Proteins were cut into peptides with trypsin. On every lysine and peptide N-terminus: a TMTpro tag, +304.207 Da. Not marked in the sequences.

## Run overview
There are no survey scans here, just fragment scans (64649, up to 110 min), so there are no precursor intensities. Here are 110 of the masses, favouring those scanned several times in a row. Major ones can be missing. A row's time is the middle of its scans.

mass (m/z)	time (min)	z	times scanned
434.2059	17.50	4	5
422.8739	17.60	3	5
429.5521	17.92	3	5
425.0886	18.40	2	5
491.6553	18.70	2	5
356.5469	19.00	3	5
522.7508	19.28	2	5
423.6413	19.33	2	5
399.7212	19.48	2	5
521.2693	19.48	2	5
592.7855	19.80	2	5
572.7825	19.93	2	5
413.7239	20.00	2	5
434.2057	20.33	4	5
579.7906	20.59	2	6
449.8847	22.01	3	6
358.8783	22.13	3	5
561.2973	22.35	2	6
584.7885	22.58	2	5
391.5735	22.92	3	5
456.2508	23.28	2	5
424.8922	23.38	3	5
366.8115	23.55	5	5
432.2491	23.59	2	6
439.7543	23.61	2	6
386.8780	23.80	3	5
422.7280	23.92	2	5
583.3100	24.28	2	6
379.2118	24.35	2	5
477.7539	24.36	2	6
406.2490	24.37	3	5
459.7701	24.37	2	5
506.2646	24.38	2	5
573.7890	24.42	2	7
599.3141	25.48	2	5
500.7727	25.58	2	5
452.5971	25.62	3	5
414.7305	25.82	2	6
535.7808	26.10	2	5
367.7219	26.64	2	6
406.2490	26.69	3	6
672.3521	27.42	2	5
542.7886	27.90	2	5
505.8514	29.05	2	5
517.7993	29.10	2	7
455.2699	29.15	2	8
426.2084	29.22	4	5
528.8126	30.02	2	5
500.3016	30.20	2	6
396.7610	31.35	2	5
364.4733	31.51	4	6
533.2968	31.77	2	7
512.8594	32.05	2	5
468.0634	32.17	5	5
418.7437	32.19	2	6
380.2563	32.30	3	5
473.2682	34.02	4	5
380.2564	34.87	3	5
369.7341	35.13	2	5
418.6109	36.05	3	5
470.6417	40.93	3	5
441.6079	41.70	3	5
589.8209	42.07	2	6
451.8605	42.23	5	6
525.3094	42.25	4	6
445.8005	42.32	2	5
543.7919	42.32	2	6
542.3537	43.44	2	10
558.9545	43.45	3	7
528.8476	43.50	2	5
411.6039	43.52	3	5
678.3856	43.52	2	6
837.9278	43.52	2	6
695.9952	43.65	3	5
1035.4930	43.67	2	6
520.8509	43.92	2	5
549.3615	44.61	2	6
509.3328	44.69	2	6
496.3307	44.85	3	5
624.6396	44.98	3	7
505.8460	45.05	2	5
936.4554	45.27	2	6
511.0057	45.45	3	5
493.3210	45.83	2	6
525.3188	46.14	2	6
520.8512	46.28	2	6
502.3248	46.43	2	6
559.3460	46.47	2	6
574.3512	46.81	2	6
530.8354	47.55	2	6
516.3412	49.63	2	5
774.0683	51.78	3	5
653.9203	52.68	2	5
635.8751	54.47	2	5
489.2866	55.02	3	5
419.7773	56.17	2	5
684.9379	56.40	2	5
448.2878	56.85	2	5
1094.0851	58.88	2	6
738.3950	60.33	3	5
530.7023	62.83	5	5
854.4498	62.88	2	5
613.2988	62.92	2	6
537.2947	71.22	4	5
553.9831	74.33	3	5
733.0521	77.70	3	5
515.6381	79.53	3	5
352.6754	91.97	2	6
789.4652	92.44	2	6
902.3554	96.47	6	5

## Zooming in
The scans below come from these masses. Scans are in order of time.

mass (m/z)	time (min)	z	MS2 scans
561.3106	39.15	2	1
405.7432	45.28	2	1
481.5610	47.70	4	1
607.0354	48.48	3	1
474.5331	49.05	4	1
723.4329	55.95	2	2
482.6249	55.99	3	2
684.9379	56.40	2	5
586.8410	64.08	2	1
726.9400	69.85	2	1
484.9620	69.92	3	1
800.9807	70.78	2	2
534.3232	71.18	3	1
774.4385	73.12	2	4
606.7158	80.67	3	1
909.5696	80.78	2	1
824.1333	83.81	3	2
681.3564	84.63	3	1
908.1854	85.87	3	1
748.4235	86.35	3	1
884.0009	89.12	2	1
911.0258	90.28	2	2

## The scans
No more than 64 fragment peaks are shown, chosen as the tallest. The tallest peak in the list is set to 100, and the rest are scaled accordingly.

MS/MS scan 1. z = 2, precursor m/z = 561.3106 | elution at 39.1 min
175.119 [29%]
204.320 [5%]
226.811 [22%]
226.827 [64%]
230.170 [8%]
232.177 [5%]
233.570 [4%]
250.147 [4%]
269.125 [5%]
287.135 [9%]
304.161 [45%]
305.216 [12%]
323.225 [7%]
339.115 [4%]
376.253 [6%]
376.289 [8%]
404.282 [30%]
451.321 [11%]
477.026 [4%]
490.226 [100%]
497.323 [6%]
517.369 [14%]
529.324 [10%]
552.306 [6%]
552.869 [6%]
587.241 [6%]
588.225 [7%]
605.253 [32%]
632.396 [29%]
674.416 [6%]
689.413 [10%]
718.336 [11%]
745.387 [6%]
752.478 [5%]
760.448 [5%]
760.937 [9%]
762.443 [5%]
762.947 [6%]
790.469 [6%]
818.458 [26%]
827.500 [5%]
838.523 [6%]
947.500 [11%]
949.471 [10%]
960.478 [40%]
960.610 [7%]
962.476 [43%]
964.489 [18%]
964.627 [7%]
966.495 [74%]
Annotation:
175.119  y1
304.161  y2
490.226  y4
605.253  y5
718.336  y6
404.282  b1
517.369  b2
632.396  b3
689.413  b4
818.458  b5
947.500  b6
287.135  y2-NH3
587.241  y5-H2O
588.225  y5-NH3
376.289  a1
790.469  a5
552.306  p-H2O++
305.216  cleaved tag
Putative peptide: VIN(+0.98)GEER (prob. 99%)

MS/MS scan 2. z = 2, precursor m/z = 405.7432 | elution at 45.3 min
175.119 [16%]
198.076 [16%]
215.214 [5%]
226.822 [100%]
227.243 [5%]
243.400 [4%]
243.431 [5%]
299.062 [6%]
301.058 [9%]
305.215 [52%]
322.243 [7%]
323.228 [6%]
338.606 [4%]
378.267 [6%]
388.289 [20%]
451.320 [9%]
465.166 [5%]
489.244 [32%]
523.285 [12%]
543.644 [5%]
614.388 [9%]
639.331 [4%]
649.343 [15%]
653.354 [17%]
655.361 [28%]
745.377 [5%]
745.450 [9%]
Annotation: no ion series assigned
Putative peptide: unidentified

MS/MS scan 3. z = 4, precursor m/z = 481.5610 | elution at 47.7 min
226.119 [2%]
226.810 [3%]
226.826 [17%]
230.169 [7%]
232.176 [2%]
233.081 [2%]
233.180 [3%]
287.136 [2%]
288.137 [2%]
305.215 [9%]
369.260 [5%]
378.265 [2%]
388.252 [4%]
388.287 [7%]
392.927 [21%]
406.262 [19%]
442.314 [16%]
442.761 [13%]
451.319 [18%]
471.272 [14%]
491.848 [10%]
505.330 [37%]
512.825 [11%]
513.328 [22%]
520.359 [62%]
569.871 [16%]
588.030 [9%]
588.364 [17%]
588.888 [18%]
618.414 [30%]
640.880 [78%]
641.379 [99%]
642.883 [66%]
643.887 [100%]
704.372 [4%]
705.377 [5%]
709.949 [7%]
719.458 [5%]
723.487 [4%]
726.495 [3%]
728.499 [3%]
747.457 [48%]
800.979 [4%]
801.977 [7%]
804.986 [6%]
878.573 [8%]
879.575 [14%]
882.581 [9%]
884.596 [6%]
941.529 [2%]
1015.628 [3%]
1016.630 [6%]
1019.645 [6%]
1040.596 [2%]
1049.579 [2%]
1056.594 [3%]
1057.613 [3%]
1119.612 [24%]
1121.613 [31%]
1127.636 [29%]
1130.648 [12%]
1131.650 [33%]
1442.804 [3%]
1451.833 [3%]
Annotation:
451.319  y1
442.314  y2++
491.848  y3++
520.359  y4++
588.888  y5++
392.927  y5+++
709.949  y7++
406.262  b1
505.330  b2
618.414  b3
747.457  b4
442.761  b5++
941.529  b6
471.272  b6++
1040.596  b7
378.265  a1
719.458  a4
305.215  cleaved tag
Putative peptide: TVLEHGVKK (prob. 99%)

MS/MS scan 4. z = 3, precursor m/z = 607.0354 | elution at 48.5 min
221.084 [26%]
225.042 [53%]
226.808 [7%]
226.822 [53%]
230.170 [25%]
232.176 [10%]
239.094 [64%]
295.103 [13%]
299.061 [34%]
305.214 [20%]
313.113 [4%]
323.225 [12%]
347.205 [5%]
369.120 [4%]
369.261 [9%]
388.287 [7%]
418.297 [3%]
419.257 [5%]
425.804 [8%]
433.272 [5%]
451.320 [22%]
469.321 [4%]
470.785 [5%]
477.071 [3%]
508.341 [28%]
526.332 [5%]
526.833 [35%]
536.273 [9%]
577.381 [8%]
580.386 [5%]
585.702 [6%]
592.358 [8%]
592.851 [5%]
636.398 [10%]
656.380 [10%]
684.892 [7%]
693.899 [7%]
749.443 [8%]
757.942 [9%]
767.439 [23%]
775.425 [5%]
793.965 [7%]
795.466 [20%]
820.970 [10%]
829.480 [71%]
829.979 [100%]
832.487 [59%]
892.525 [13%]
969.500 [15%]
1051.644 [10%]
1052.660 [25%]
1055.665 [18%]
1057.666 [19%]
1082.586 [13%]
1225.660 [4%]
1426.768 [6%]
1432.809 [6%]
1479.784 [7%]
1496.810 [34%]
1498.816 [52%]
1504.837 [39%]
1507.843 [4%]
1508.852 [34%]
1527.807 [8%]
Annotation:
451.320  y1
508.341  y2
636.398  y3
767.439  y4
969.500  y6
1082.586  y7
369.261  b1++
425.804  b2++
469.321  b3++
1052.660  b4
526.833  b4++
592.358  b5++
656.380  b6++
684.892  b7++
305.214  cleaved tag
Putative peptide: KISDMQGK (prob. 99%)

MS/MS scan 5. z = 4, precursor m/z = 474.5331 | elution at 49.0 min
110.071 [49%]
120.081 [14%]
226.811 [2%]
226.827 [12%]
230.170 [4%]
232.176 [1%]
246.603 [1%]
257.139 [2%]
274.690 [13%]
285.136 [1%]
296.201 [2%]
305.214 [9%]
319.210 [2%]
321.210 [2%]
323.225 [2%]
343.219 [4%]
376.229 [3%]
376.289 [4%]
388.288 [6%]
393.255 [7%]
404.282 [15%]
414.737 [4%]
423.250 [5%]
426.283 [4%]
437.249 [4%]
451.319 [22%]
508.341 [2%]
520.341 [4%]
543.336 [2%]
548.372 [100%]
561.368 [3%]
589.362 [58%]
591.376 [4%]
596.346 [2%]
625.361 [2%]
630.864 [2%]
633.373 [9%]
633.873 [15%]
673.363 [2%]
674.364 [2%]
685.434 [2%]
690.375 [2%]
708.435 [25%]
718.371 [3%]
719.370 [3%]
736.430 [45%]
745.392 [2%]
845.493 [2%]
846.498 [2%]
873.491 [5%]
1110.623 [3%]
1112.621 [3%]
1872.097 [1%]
Annotation: no ion series assigned
Putative peptide: no reliable match

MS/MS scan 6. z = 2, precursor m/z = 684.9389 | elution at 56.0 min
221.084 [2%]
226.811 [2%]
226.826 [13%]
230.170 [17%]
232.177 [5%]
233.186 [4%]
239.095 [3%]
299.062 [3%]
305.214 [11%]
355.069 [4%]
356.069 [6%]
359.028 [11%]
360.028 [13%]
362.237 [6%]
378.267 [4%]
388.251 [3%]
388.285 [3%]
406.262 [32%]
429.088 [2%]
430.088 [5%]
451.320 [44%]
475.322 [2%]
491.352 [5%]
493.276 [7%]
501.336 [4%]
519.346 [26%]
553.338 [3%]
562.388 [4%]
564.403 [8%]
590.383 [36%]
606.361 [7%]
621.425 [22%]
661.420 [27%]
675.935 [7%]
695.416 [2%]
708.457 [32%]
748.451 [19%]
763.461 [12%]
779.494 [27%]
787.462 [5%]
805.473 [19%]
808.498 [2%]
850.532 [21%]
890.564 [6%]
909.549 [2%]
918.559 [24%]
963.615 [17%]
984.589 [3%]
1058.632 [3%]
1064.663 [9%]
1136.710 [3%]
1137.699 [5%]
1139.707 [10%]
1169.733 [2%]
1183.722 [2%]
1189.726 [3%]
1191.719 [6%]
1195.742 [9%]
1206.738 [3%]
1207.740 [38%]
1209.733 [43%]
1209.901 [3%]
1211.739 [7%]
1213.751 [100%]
Annotation:
451.320  y1
564.403  y2
621.425  y3
708.457  y4
779.494  y5
850.532  y6
963.615  y7
406.262  b1
519.346  b2
590.383  b3
661.420  b4
748.451  b5
805.473  b6
918.559  b7
501.336  b2-H2O
787.462  b6-H2O
378.267  a1
491.352  a2
562.388  a3
890.564  a7
675.935  p-H2O++
305.214  cleaved tag
Putative peptide: TLAASGIK (prob. 99%)

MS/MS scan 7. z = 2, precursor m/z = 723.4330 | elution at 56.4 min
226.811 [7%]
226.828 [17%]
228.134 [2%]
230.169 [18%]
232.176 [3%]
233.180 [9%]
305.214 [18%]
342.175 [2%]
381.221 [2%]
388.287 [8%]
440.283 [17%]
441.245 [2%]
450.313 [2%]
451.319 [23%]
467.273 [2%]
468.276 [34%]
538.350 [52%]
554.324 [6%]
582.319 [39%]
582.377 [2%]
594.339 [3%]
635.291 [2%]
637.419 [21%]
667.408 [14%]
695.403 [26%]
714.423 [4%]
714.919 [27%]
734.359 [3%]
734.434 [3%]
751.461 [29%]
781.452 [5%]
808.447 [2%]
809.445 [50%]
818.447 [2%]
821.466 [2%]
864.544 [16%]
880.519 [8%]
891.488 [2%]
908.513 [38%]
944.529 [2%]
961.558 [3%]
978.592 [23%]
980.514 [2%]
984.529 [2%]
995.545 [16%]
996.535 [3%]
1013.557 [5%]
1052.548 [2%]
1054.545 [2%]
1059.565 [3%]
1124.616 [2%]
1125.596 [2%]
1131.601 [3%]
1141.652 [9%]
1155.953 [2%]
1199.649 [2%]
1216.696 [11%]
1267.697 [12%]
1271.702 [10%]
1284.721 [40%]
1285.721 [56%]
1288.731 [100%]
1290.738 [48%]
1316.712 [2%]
Annotation:
451.319  y1
538.350  y2
637.419  y3
751.461  y4
864.544  y5
978.592  y6
468.276  b1
582.319  b2
695.403  b3
809.445  b4
908.513  b5
995.545  b6
734.434  y4-NH3
961.558  y6-NH3
891.488  b5-NH3
440.283  a1
554.324  a2
667.408  a3
781.452  a4
880.519  a5
714.423  p-H2O++
714.919  p-NH3++
228.134  internal NL
342.175  internal NLN
441.245  internal NLNV
305.214  cleaved tag
Putative peptide: YNLNVSK (prob. 99%)

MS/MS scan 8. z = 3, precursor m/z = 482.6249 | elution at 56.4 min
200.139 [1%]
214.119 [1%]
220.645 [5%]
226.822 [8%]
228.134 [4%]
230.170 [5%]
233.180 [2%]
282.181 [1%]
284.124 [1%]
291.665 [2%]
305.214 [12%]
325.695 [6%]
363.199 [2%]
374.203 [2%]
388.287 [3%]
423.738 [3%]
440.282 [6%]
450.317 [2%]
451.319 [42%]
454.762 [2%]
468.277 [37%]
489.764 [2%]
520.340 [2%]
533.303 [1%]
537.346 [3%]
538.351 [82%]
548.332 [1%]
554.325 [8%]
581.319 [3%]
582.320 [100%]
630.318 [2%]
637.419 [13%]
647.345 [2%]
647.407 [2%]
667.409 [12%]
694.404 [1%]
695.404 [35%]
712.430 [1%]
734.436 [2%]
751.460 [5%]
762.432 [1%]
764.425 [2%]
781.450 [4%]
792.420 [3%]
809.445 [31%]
The same neutral mass as scan 7, in a different charge state and at about the same time. Recurring here: that scan's b1, b2, b3, b4, y1, y2, y3 and y4.
Annotation:
451.319  y1
538.351  y2
637.419  y3
751.460  y4
468.277  b1
582.320  b2
695.404  b3
809.445  b4
520.340  y2-H2O
734.436  y4-NH3
792.420  b4-NH3
440.282  a1
554.325  a2
667.409  a3
781.450  a4
200.139  internal NL-CO
214.119  internal NV
228.134  internal NL
305.214  cleaved tag
Putative peptide: YNLNVSK (prob. 99%)

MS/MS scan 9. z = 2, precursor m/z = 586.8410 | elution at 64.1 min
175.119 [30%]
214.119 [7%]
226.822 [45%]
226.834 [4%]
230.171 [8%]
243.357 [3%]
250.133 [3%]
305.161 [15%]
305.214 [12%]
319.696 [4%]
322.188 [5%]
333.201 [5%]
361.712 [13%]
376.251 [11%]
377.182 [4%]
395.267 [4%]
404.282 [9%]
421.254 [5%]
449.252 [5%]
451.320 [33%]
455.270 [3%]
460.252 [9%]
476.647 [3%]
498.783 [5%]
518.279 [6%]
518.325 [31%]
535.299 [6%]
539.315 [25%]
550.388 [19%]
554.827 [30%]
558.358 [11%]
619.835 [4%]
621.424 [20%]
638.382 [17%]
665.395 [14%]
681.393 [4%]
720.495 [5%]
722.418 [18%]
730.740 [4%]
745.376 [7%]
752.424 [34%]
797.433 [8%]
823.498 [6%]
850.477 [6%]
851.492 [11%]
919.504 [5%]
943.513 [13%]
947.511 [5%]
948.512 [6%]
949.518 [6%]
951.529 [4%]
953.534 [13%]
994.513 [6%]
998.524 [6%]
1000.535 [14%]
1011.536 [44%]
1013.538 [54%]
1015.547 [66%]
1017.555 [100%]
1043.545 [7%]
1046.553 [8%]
Annotation:
175.119  y1
322.188  y2
421.254  y3
535.299  y4
797.433  y6
376.251  b1
539.315  b2
638.382  b3
752.424  b4
851.492  b5
305.161  y2-NH3
823.498  a5
305.214  cleaved tag
Putative peptide: AYVNVFR (prob. 99%)
Probable co-eluting peptide: VNFGQSTVAVK, charge 3, m/z 586.68; its peaks: y1 451.320, b2 518.325, y2 550.388, y3 621.424, b3 665.395, y4 720.495, b4 722.418, b5 850.477

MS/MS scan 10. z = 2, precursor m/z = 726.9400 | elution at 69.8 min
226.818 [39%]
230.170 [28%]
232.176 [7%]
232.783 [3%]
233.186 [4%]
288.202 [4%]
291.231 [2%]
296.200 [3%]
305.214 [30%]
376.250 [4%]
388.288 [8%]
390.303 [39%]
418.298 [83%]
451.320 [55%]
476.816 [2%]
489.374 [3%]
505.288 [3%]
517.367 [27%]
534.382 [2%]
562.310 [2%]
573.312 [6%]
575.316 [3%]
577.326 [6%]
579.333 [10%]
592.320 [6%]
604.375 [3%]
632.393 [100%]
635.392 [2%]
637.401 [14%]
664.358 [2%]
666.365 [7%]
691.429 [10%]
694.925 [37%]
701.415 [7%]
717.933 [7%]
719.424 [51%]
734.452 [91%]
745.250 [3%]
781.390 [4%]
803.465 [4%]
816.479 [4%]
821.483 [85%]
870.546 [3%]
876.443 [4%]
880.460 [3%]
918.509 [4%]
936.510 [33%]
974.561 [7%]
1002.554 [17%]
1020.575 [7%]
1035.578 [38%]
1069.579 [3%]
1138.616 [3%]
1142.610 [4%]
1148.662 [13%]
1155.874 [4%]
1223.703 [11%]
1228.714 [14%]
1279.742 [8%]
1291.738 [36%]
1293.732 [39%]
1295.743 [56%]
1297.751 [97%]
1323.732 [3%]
Annotation:
451.320  y1
637.401  y2
734.452  y3
821.483  y4
936.510  y5
1035.578  y6
418.298  b1
517.367  b2
632.393  b3
719.424  b4
816.479  b5
1002.554  b6
701.415  b4-H2O
390.303  a1
489.374  a2
691.429  a4
974.561  a6
717.933  p-H2O++
305.214  cleaved tag
Putative peptide: IVDSPWK (prob. 99%)

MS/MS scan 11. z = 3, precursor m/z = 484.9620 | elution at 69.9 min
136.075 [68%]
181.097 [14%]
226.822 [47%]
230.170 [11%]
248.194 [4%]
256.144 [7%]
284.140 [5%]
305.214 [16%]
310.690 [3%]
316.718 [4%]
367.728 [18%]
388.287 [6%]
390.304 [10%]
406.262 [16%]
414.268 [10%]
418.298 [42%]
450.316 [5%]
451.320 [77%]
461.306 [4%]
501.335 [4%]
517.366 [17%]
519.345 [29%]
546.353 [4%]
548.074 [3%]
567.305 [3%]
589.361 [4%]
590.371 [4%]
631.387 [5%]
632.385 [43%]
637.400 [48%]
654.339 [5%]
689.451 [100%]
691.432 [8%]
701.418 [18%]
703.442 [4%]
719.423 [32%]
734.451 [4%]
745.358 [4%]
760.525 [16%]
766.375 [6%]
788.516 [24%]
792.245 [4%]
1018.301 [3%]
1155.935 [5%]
The same neutral mass as scan 10, at another charge and at about the same time. The peaks in common include scan 10's b1, b2, b4, y1, y2 and y3.
Annotation:
451.320  y1
637.400  y2
734.451  y3
367.728  y3++
418.298  b1
517.366  b2
719.423  b4
310.690  y2-NH3++
701.418  b4-H2O
390.304  a1
691.432  a4
256.144  internal PW-CO
284.140  internal PW
305.214  cleaved tag
Putative peptide: IVDSPWK (prob. 99%)

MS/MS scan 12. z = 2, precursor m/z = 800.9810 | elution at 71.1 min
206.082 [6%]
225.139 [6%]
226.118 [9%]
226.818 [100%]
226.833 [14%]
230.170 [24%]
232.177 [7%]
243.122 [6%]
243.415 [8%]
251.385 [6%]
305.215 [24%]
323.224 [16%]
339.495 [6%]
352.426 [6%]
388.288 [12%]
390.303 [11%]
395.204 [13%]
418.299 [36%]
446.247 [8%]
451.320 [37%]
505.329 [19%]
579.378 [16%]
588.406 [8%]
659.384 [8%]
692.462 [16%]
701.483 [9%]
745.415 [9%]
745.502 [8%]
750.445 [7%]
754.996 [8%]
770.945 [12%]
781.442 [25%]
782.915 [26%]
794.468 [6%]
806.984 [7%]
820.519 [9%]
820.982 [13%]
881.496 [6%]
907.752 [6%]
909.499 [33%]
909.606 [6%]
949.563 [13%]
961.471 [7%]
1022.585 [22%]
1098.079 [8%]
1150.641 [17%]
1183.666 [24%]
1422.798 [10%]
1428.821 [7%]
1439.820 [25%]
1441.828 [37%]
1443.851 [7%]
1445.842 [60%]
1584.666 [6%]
Annotation:
451.320  y1
579.378  y2
692.462  y3
820.519  y4
949.563  y5
1183.666  y7
418.299  b1
505.329  b2
781.442  b4
909.499  b5
1022.585  b6
1150.641  b7
390.303  a1
305.215  cleaved tag
Putative peptide: LSFEQLQK (prob. 99%)

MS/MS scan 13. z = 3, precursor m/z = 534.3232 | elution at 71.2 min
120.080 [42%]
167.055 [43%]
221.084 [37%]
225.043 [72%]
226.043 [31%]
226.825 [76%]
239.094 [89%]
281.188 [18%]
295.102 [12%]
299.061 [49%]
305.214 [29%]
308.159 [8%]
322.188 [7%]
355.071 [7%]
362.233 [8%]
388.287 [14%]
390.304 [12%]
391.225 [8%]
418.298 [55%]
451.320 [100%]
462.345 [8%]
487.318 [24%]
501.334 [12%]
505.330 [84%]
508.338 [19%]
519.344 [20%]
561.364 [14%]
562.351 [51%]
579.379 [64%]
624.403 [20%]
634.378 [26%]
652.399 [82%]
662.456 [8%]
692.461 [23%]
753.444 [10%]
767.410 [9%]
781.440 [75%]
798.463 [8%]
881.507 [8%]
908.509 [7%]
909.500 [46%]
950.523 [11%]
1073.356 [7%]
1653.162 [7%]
Same neutral mass as scan 12, in a different charge state and at about the same time. The peaks in common include scan 12's b1, b2, b4, b5, y1, y2 and y3.
Annotation:
451.320  y1
579.379  y2
692.461  y3
418.298  b1
505.330  b2
652.399  b3
781.440  b4
909.500  b5
561.364  y2-H2O
562.351  y2-NH3
487.318  b2-H2O
390.304  a1
624.403  a3
753.444  a4
881.507  a5
120.080  immonium F
305.214  cleaved tag
Putative peptide: LSFEQLQK (prob. 99%)

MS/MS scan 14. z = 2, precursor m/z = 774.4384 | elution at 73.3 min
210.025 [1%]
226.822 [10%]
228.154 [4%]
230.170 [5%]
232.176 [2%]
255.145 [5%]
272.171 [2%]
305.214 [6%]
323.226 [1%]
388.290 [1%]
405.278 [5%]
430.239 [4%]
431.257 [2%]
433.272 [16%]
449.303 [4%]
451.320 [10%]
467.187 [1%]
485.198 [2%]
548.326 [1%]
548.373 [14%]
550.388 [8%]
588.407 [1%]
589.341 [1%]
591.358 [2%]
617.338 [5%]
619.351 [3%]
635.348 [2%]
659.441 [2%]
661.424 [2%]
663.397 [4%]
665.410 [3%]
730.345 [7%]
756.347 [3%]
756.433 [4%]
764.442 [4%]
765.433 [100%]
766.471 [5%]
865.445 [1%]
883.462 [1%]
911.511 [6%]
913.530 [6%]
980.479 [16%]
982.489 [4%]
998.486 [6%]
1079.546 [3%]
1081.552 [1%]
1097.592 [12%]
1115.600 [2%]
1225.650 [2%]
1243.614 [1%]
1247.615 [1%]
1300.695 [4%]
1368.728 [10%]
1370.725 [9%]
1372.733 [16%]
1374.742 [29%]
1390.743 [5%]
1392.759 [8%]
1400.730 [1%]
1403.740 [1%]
Annotation:
451.320  y1
550.388  y2
665.410  y3
766.471  y4
913.530  y5
1115.600  y6
433.272  b1
635.348  b2
883.462  b4
998.486  b5
1097.592  y6-H2O
617.338  b2-H2O
865.445  b4-H2O
980.479  b5-H2O
1079.546  b6-H2O
405.278  a1
765.433  p-H2O++
305.214  cleaved tag
Putative peptide: QW(+15.99)FTDVK (prob. 90%)

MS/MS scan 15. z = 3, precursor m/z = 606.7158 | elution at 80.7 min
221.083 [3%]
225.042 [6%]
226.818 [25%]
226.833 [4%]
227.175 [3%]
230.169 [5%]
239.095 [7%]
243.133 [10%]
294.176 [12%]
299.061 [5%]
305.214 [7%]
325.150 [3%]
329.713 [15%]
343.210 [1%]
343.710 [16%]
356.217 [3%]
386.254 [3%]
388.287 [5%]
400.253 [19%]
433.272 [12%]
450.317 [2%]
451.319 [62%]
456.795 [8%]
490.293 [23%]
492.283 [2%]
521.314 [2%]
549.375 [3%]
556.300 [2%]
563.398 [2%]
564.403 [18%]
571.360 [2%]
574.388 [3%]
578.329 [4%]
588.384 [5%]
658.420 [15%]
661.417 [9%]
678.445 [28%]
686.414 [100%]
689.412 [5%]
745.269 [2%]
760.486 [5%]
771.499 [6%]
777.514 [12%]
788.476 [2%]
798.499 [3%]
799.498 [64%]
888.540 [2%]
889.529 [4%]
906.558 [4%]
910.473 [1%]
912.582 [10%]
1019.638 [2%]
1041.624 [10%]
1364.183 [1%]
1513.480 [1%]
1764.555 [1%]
Annotation:
451.319  y1
564.403  y2
678.445  y3
777.514  y4
906.558  y5
1019.638  y6
433.272  b1
490.293  b2
686.414  b4
799.498  b5
912.582  b6
1041.624  b7
661.417  y3-NH3
760.486  y4-NH3
888.540  y5-H2O
889.529  y5-NH3
658.420  a4
771.499  a5
227.175  internal IL
243.133  internal LE
356.217  internal ILE
305.214  cleaved tag
Putative peptide: QGPVILEVNLK (prob. 99%)

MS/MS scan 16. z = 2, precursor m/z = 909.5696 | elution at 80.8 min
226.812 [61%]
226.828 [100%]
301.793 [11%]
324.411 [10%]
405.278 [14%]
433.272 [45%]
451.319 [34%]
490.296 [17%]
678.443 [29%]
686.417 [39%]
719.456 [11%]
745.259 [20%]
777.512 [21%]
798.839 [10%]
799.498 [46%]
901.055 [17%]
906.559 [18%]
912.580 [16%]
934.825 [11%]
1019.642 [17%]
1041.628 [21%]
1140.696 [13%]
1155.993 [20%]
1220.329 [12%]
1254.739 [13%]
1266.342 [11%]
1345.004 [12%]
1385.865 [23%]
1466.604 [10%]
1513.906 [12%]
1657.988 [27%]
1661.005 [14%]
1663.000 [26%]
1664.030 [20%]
Same neutral mass as scan 15, in a different charge state and at about the same time. Recurring here: scan 15's b5, b6, b7, y1, y3, y4, y5 and y6.
Annotation:
451.319  y1
678.443  y3
777.512  y4
906.559  y5
1019.642  y6
1385.865  y10
433.272  b1
490.296  b2
686.417  b4
799.498  b5
912.580  b6
1041.628  b7
1140.696  b8
1254.739  b9
405.278  a1
901.055  p-NH3++
Putative peptide: QGPVILEVNLK (prob. 99%)

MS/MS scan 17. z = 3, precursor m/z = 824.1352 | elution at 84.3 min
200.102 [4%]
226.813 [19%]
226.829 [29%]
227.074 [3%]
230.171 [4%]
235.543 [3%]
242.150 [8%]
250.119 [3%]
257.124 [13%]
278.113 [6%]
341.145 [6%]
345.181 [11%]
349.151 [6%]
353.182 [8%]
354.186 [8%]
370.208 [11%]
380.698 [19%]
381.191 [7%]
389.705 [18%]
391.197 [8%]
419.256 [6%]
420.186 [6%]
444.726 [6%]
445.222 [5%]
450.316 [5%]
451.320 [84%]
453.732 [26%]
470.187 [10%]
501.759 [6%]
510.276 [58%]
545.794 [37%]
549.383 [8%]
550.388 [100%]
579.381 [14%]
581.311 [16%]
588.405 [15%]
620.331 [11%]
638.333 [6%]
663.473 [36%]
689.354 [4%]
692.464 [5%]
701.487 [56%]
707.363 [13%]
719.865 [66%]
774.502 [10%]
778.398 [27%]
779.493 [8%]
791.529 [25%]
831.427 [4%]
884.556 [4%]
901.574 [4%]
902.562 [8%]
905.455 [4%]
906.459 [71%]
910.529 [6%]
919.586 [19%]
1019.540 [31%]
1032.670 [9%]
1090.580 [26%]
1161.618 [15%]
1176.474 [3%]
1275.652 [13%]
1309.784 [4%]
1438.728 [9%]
Annotation:
451.320  y1
550.388  y2
663.473  y3
791.529  y4
919.586  y5
1032.670  y6
1309.784  y8
419.256  b1
620.331  b3
707.363  b4
778.398  b5
906.459  b6
1019.540  b7
1090.580  b8
1161.618  b9
1275.652  b10
1438.728  b11
774.502  y4-NH3
902.562  y5-NH3
689.354  b4-H2O
200.102  internal AQ
242.150  internal QI
250.119  internal NY-CO
257.124  internal QQ
278.113  internal NY
349.151  internal ANY
370.208  internal LQQ
391.197  internal NYL
420.186  internal AANY
Putative peptide: NSNSAQIAANYLQQIVK (prob. 99%)

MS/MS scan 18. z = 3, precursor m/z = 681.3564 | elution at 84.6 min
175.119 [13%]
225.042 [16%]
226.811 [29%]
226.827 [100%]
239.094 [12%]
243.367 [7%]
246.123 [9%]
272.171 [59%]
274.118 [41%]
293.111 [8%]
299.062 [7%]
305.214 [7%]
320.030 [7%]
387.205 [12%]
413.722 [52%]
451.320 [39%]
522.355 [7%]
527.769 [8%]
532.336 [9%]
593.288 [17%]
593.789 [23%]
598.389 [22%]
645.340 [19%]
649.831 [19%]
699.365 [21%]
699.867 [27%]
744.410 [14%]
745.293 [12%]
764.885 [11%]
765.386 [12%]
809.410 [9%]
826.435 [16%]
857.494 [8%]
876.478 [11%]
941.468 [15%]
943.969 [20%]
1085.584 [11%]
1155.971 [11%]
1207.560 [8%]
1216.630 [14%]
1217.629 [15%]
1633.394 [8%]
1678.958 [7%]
Annotation:
175.119  y1
272.171  y2
645.340  y5
744.410  y6
857.494  y7
1085.584  y9
1216.630  y10
826.435  b4
413.722  b4++
527.769  b6++
593.288  b7++
649.831  b8++
699.365  b9++
764.885  b10++
809.410  b4-NH3
305.214  cleaved tag
593.789  b7++ isotope
699.867  b9++ isotope
765.386  b10++ isotope
1217.629  y10 isotope
Putative peptide: RYSDMPMLVMLEPR (prob. 99%)

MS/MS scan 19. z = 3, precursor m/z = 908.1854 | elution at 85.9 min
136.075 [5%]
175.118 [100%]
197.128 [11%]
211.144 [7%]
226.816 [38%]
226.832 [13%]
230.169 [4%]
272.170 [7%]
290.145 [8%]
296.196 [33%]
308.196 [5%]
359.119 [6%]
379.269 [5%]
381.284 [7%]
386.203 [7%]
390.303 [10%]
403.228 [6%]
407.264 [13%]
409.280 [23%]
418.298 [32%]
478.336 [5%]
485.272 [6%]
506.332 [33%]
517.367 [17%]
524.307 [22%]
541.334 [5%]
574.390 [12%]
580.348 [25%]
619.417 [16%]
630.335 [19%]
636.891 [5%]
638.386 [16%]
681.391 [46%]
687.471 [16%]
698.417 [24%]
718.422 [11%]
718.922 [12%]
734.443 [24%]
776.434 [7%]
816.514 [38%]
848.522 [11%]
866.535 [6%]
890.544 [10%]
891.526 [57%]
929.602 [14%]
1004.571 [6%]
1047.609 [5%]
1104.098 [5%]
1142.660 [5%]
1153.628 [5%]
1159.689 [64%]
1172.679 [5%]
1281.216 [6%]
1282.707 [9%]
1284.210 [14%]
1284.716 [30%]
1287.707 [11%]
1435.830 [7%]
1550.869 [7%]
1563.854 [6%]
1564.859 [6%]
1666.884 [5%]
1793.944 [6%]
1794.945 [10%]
Annotation:
175.118  y1
272.170  y2
630.335  y5
1159.689  y7
580.348  y7++
636.891  y8++
1435.830  y9
718.422  y9++
1550.869  y10
1793.944  y13
418.298  b1
517.367  b2
574.390  b3
687.471  b4
816.514  b5
929.602  b6
1172.679  b9
1287.707  b10
1563.854  b12
1142.660  y7-NH3
390.303  a1
211.144  internal IP
359.119  internal GADD
136.075  immonium Y
718.922  y9++ isotope
1564.859  b12 isotope
1794.945  y13 isotope
Putative peptide: IVGLEIGADDYIPKPFNPR (prob. 99%)

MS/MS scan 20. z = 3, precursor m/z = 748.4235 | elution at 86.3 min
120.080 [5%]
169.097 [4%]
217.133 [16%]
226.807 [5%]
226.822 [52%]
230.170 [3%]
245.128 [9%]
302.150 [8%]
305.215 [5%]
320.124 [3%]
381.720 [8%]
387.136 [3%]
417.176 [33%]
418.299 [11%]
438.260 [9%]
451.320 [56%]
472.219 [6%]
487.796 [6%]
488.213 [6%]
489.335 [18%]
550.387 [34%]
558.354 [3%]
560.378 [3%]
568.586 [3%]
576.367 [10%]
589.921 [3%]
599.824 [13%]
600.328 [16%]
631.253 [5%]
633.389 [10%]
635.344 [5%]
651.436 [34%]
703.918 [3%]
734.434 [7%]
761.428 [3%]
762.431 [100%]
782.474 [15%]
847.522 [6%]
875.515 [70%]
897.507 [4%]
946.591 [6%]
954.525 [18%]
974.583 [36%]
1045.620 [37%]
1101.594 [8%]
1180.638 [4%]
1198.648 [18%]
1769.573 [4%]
Annotation:
451.320  y1
550.387  y2
651.436  y3
782.474  y4
897.507  y5
954.525  y6
1101.594  y7
1198.648  y8
599.824  y8++
635.344  y9++
418.299  b1
489.335  b2
576.367  b3
633.389  b4
762.431  b5
875.515  b6
974.583  b7
1045.620  b8
1180.638  y8-H2O
558.354  b3-H2O
734.434  a5
847.522  a6
946.591  a7
169.097  internal AP
217.133  internal PF-CO
245.128  internal PF
302.150  internal PFG
320.124  internal FGD
417.176  internal PFGD
120.080  immonium F
305.215  cleaved tag
600.328  y8++ isotope
Putative peptide: LASGELVAPFGDMTVK (prob. 99%)

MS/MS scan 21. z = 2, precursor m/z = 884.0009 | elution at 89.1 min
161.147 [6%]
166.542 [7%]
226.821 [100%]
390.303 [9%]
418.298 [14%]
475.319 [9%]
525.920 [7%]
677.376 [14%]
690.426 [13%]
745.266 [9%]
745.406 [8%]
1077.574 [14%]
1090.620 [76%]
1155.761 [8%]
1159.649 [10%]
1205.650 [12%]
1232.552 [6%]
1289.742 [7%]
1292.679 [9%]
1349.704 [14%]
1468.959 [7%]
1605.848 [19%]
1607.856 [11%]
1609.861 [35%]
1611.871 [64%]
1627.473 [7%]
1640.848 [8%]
Annotation:
690.426  y6
1090.620  y10
1205.650  y11
1292.679  y12
1349.704  y13
418.298  b1
475.319  b2
677.376  b4
1077.574  b8
390.303  a1
Putative peptide: LGSN(+0.98)SLAELVVFGR (prob. 90%)

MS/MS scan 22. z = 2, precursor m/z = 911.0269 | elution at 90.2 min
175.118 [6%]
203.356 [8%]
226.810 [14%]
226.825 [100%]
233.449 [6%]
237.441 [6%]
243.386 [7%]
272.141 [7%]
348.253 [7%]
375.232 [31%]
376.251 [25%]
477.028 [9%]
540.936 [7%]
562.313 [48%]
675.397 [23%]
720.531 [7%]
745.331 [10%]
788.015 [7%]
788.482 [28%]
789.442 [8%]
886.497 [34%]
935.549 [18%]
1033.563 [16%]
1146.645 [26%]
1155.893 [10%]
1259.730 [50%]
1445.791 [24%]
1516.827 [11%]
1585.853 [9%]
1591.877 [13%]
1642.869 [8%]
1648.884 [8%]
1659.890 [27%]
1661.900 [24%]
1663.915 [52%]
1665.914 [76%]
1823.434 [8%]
Annotation:
175.118  y1
375.232  y3
789.442  y7
886.497  y8
1033.563  y9
1146.645  y10
1259.730  y11
1445.791  y13
376.251  b1
562.313  b3
675.397  b4
788.482  b5
935.549  b6
348.253  a1
Putative peptide: AADILFPVISDSIR (prob. 99%)

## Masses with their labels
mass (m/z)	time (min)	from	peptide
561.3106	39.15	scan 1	VIN(+0.98)GEER
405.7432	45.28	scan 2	unlabelled
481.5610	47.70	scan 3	TVLEHGVKK
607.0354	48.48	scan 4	KISDMQGK
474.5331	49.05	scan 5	unlabelled
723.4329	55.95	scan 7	YNLNVSK
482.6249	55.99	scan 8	YNLNVSK
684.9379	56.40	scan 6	TLAASGIK
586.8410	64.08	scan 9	AYVNVFR
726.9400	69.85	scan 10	IVDSPWK
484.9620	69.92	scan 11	IVDSPWK
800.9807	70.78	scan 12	LSFEQLQK
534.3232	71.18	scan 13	LSFEQLQK
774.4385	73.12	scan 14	QW(+15.99)FTDVK
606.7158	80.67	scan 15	QGPVILEVNLK
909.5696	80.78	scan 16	QGPVILEVNLK
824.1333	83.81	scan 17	NSNSAQIAANYLQQIVK
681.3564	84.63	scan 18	RYSDMPMLVMLEPR
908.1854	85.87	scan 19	IVGLEIGADDYIPKPFNPR
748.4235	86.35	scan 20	LASGELVAPFGDMTVK
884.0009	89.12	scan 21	LGSN(+0.98)SLAELVVFGR
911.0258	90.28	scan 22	AADILFPVISDSIR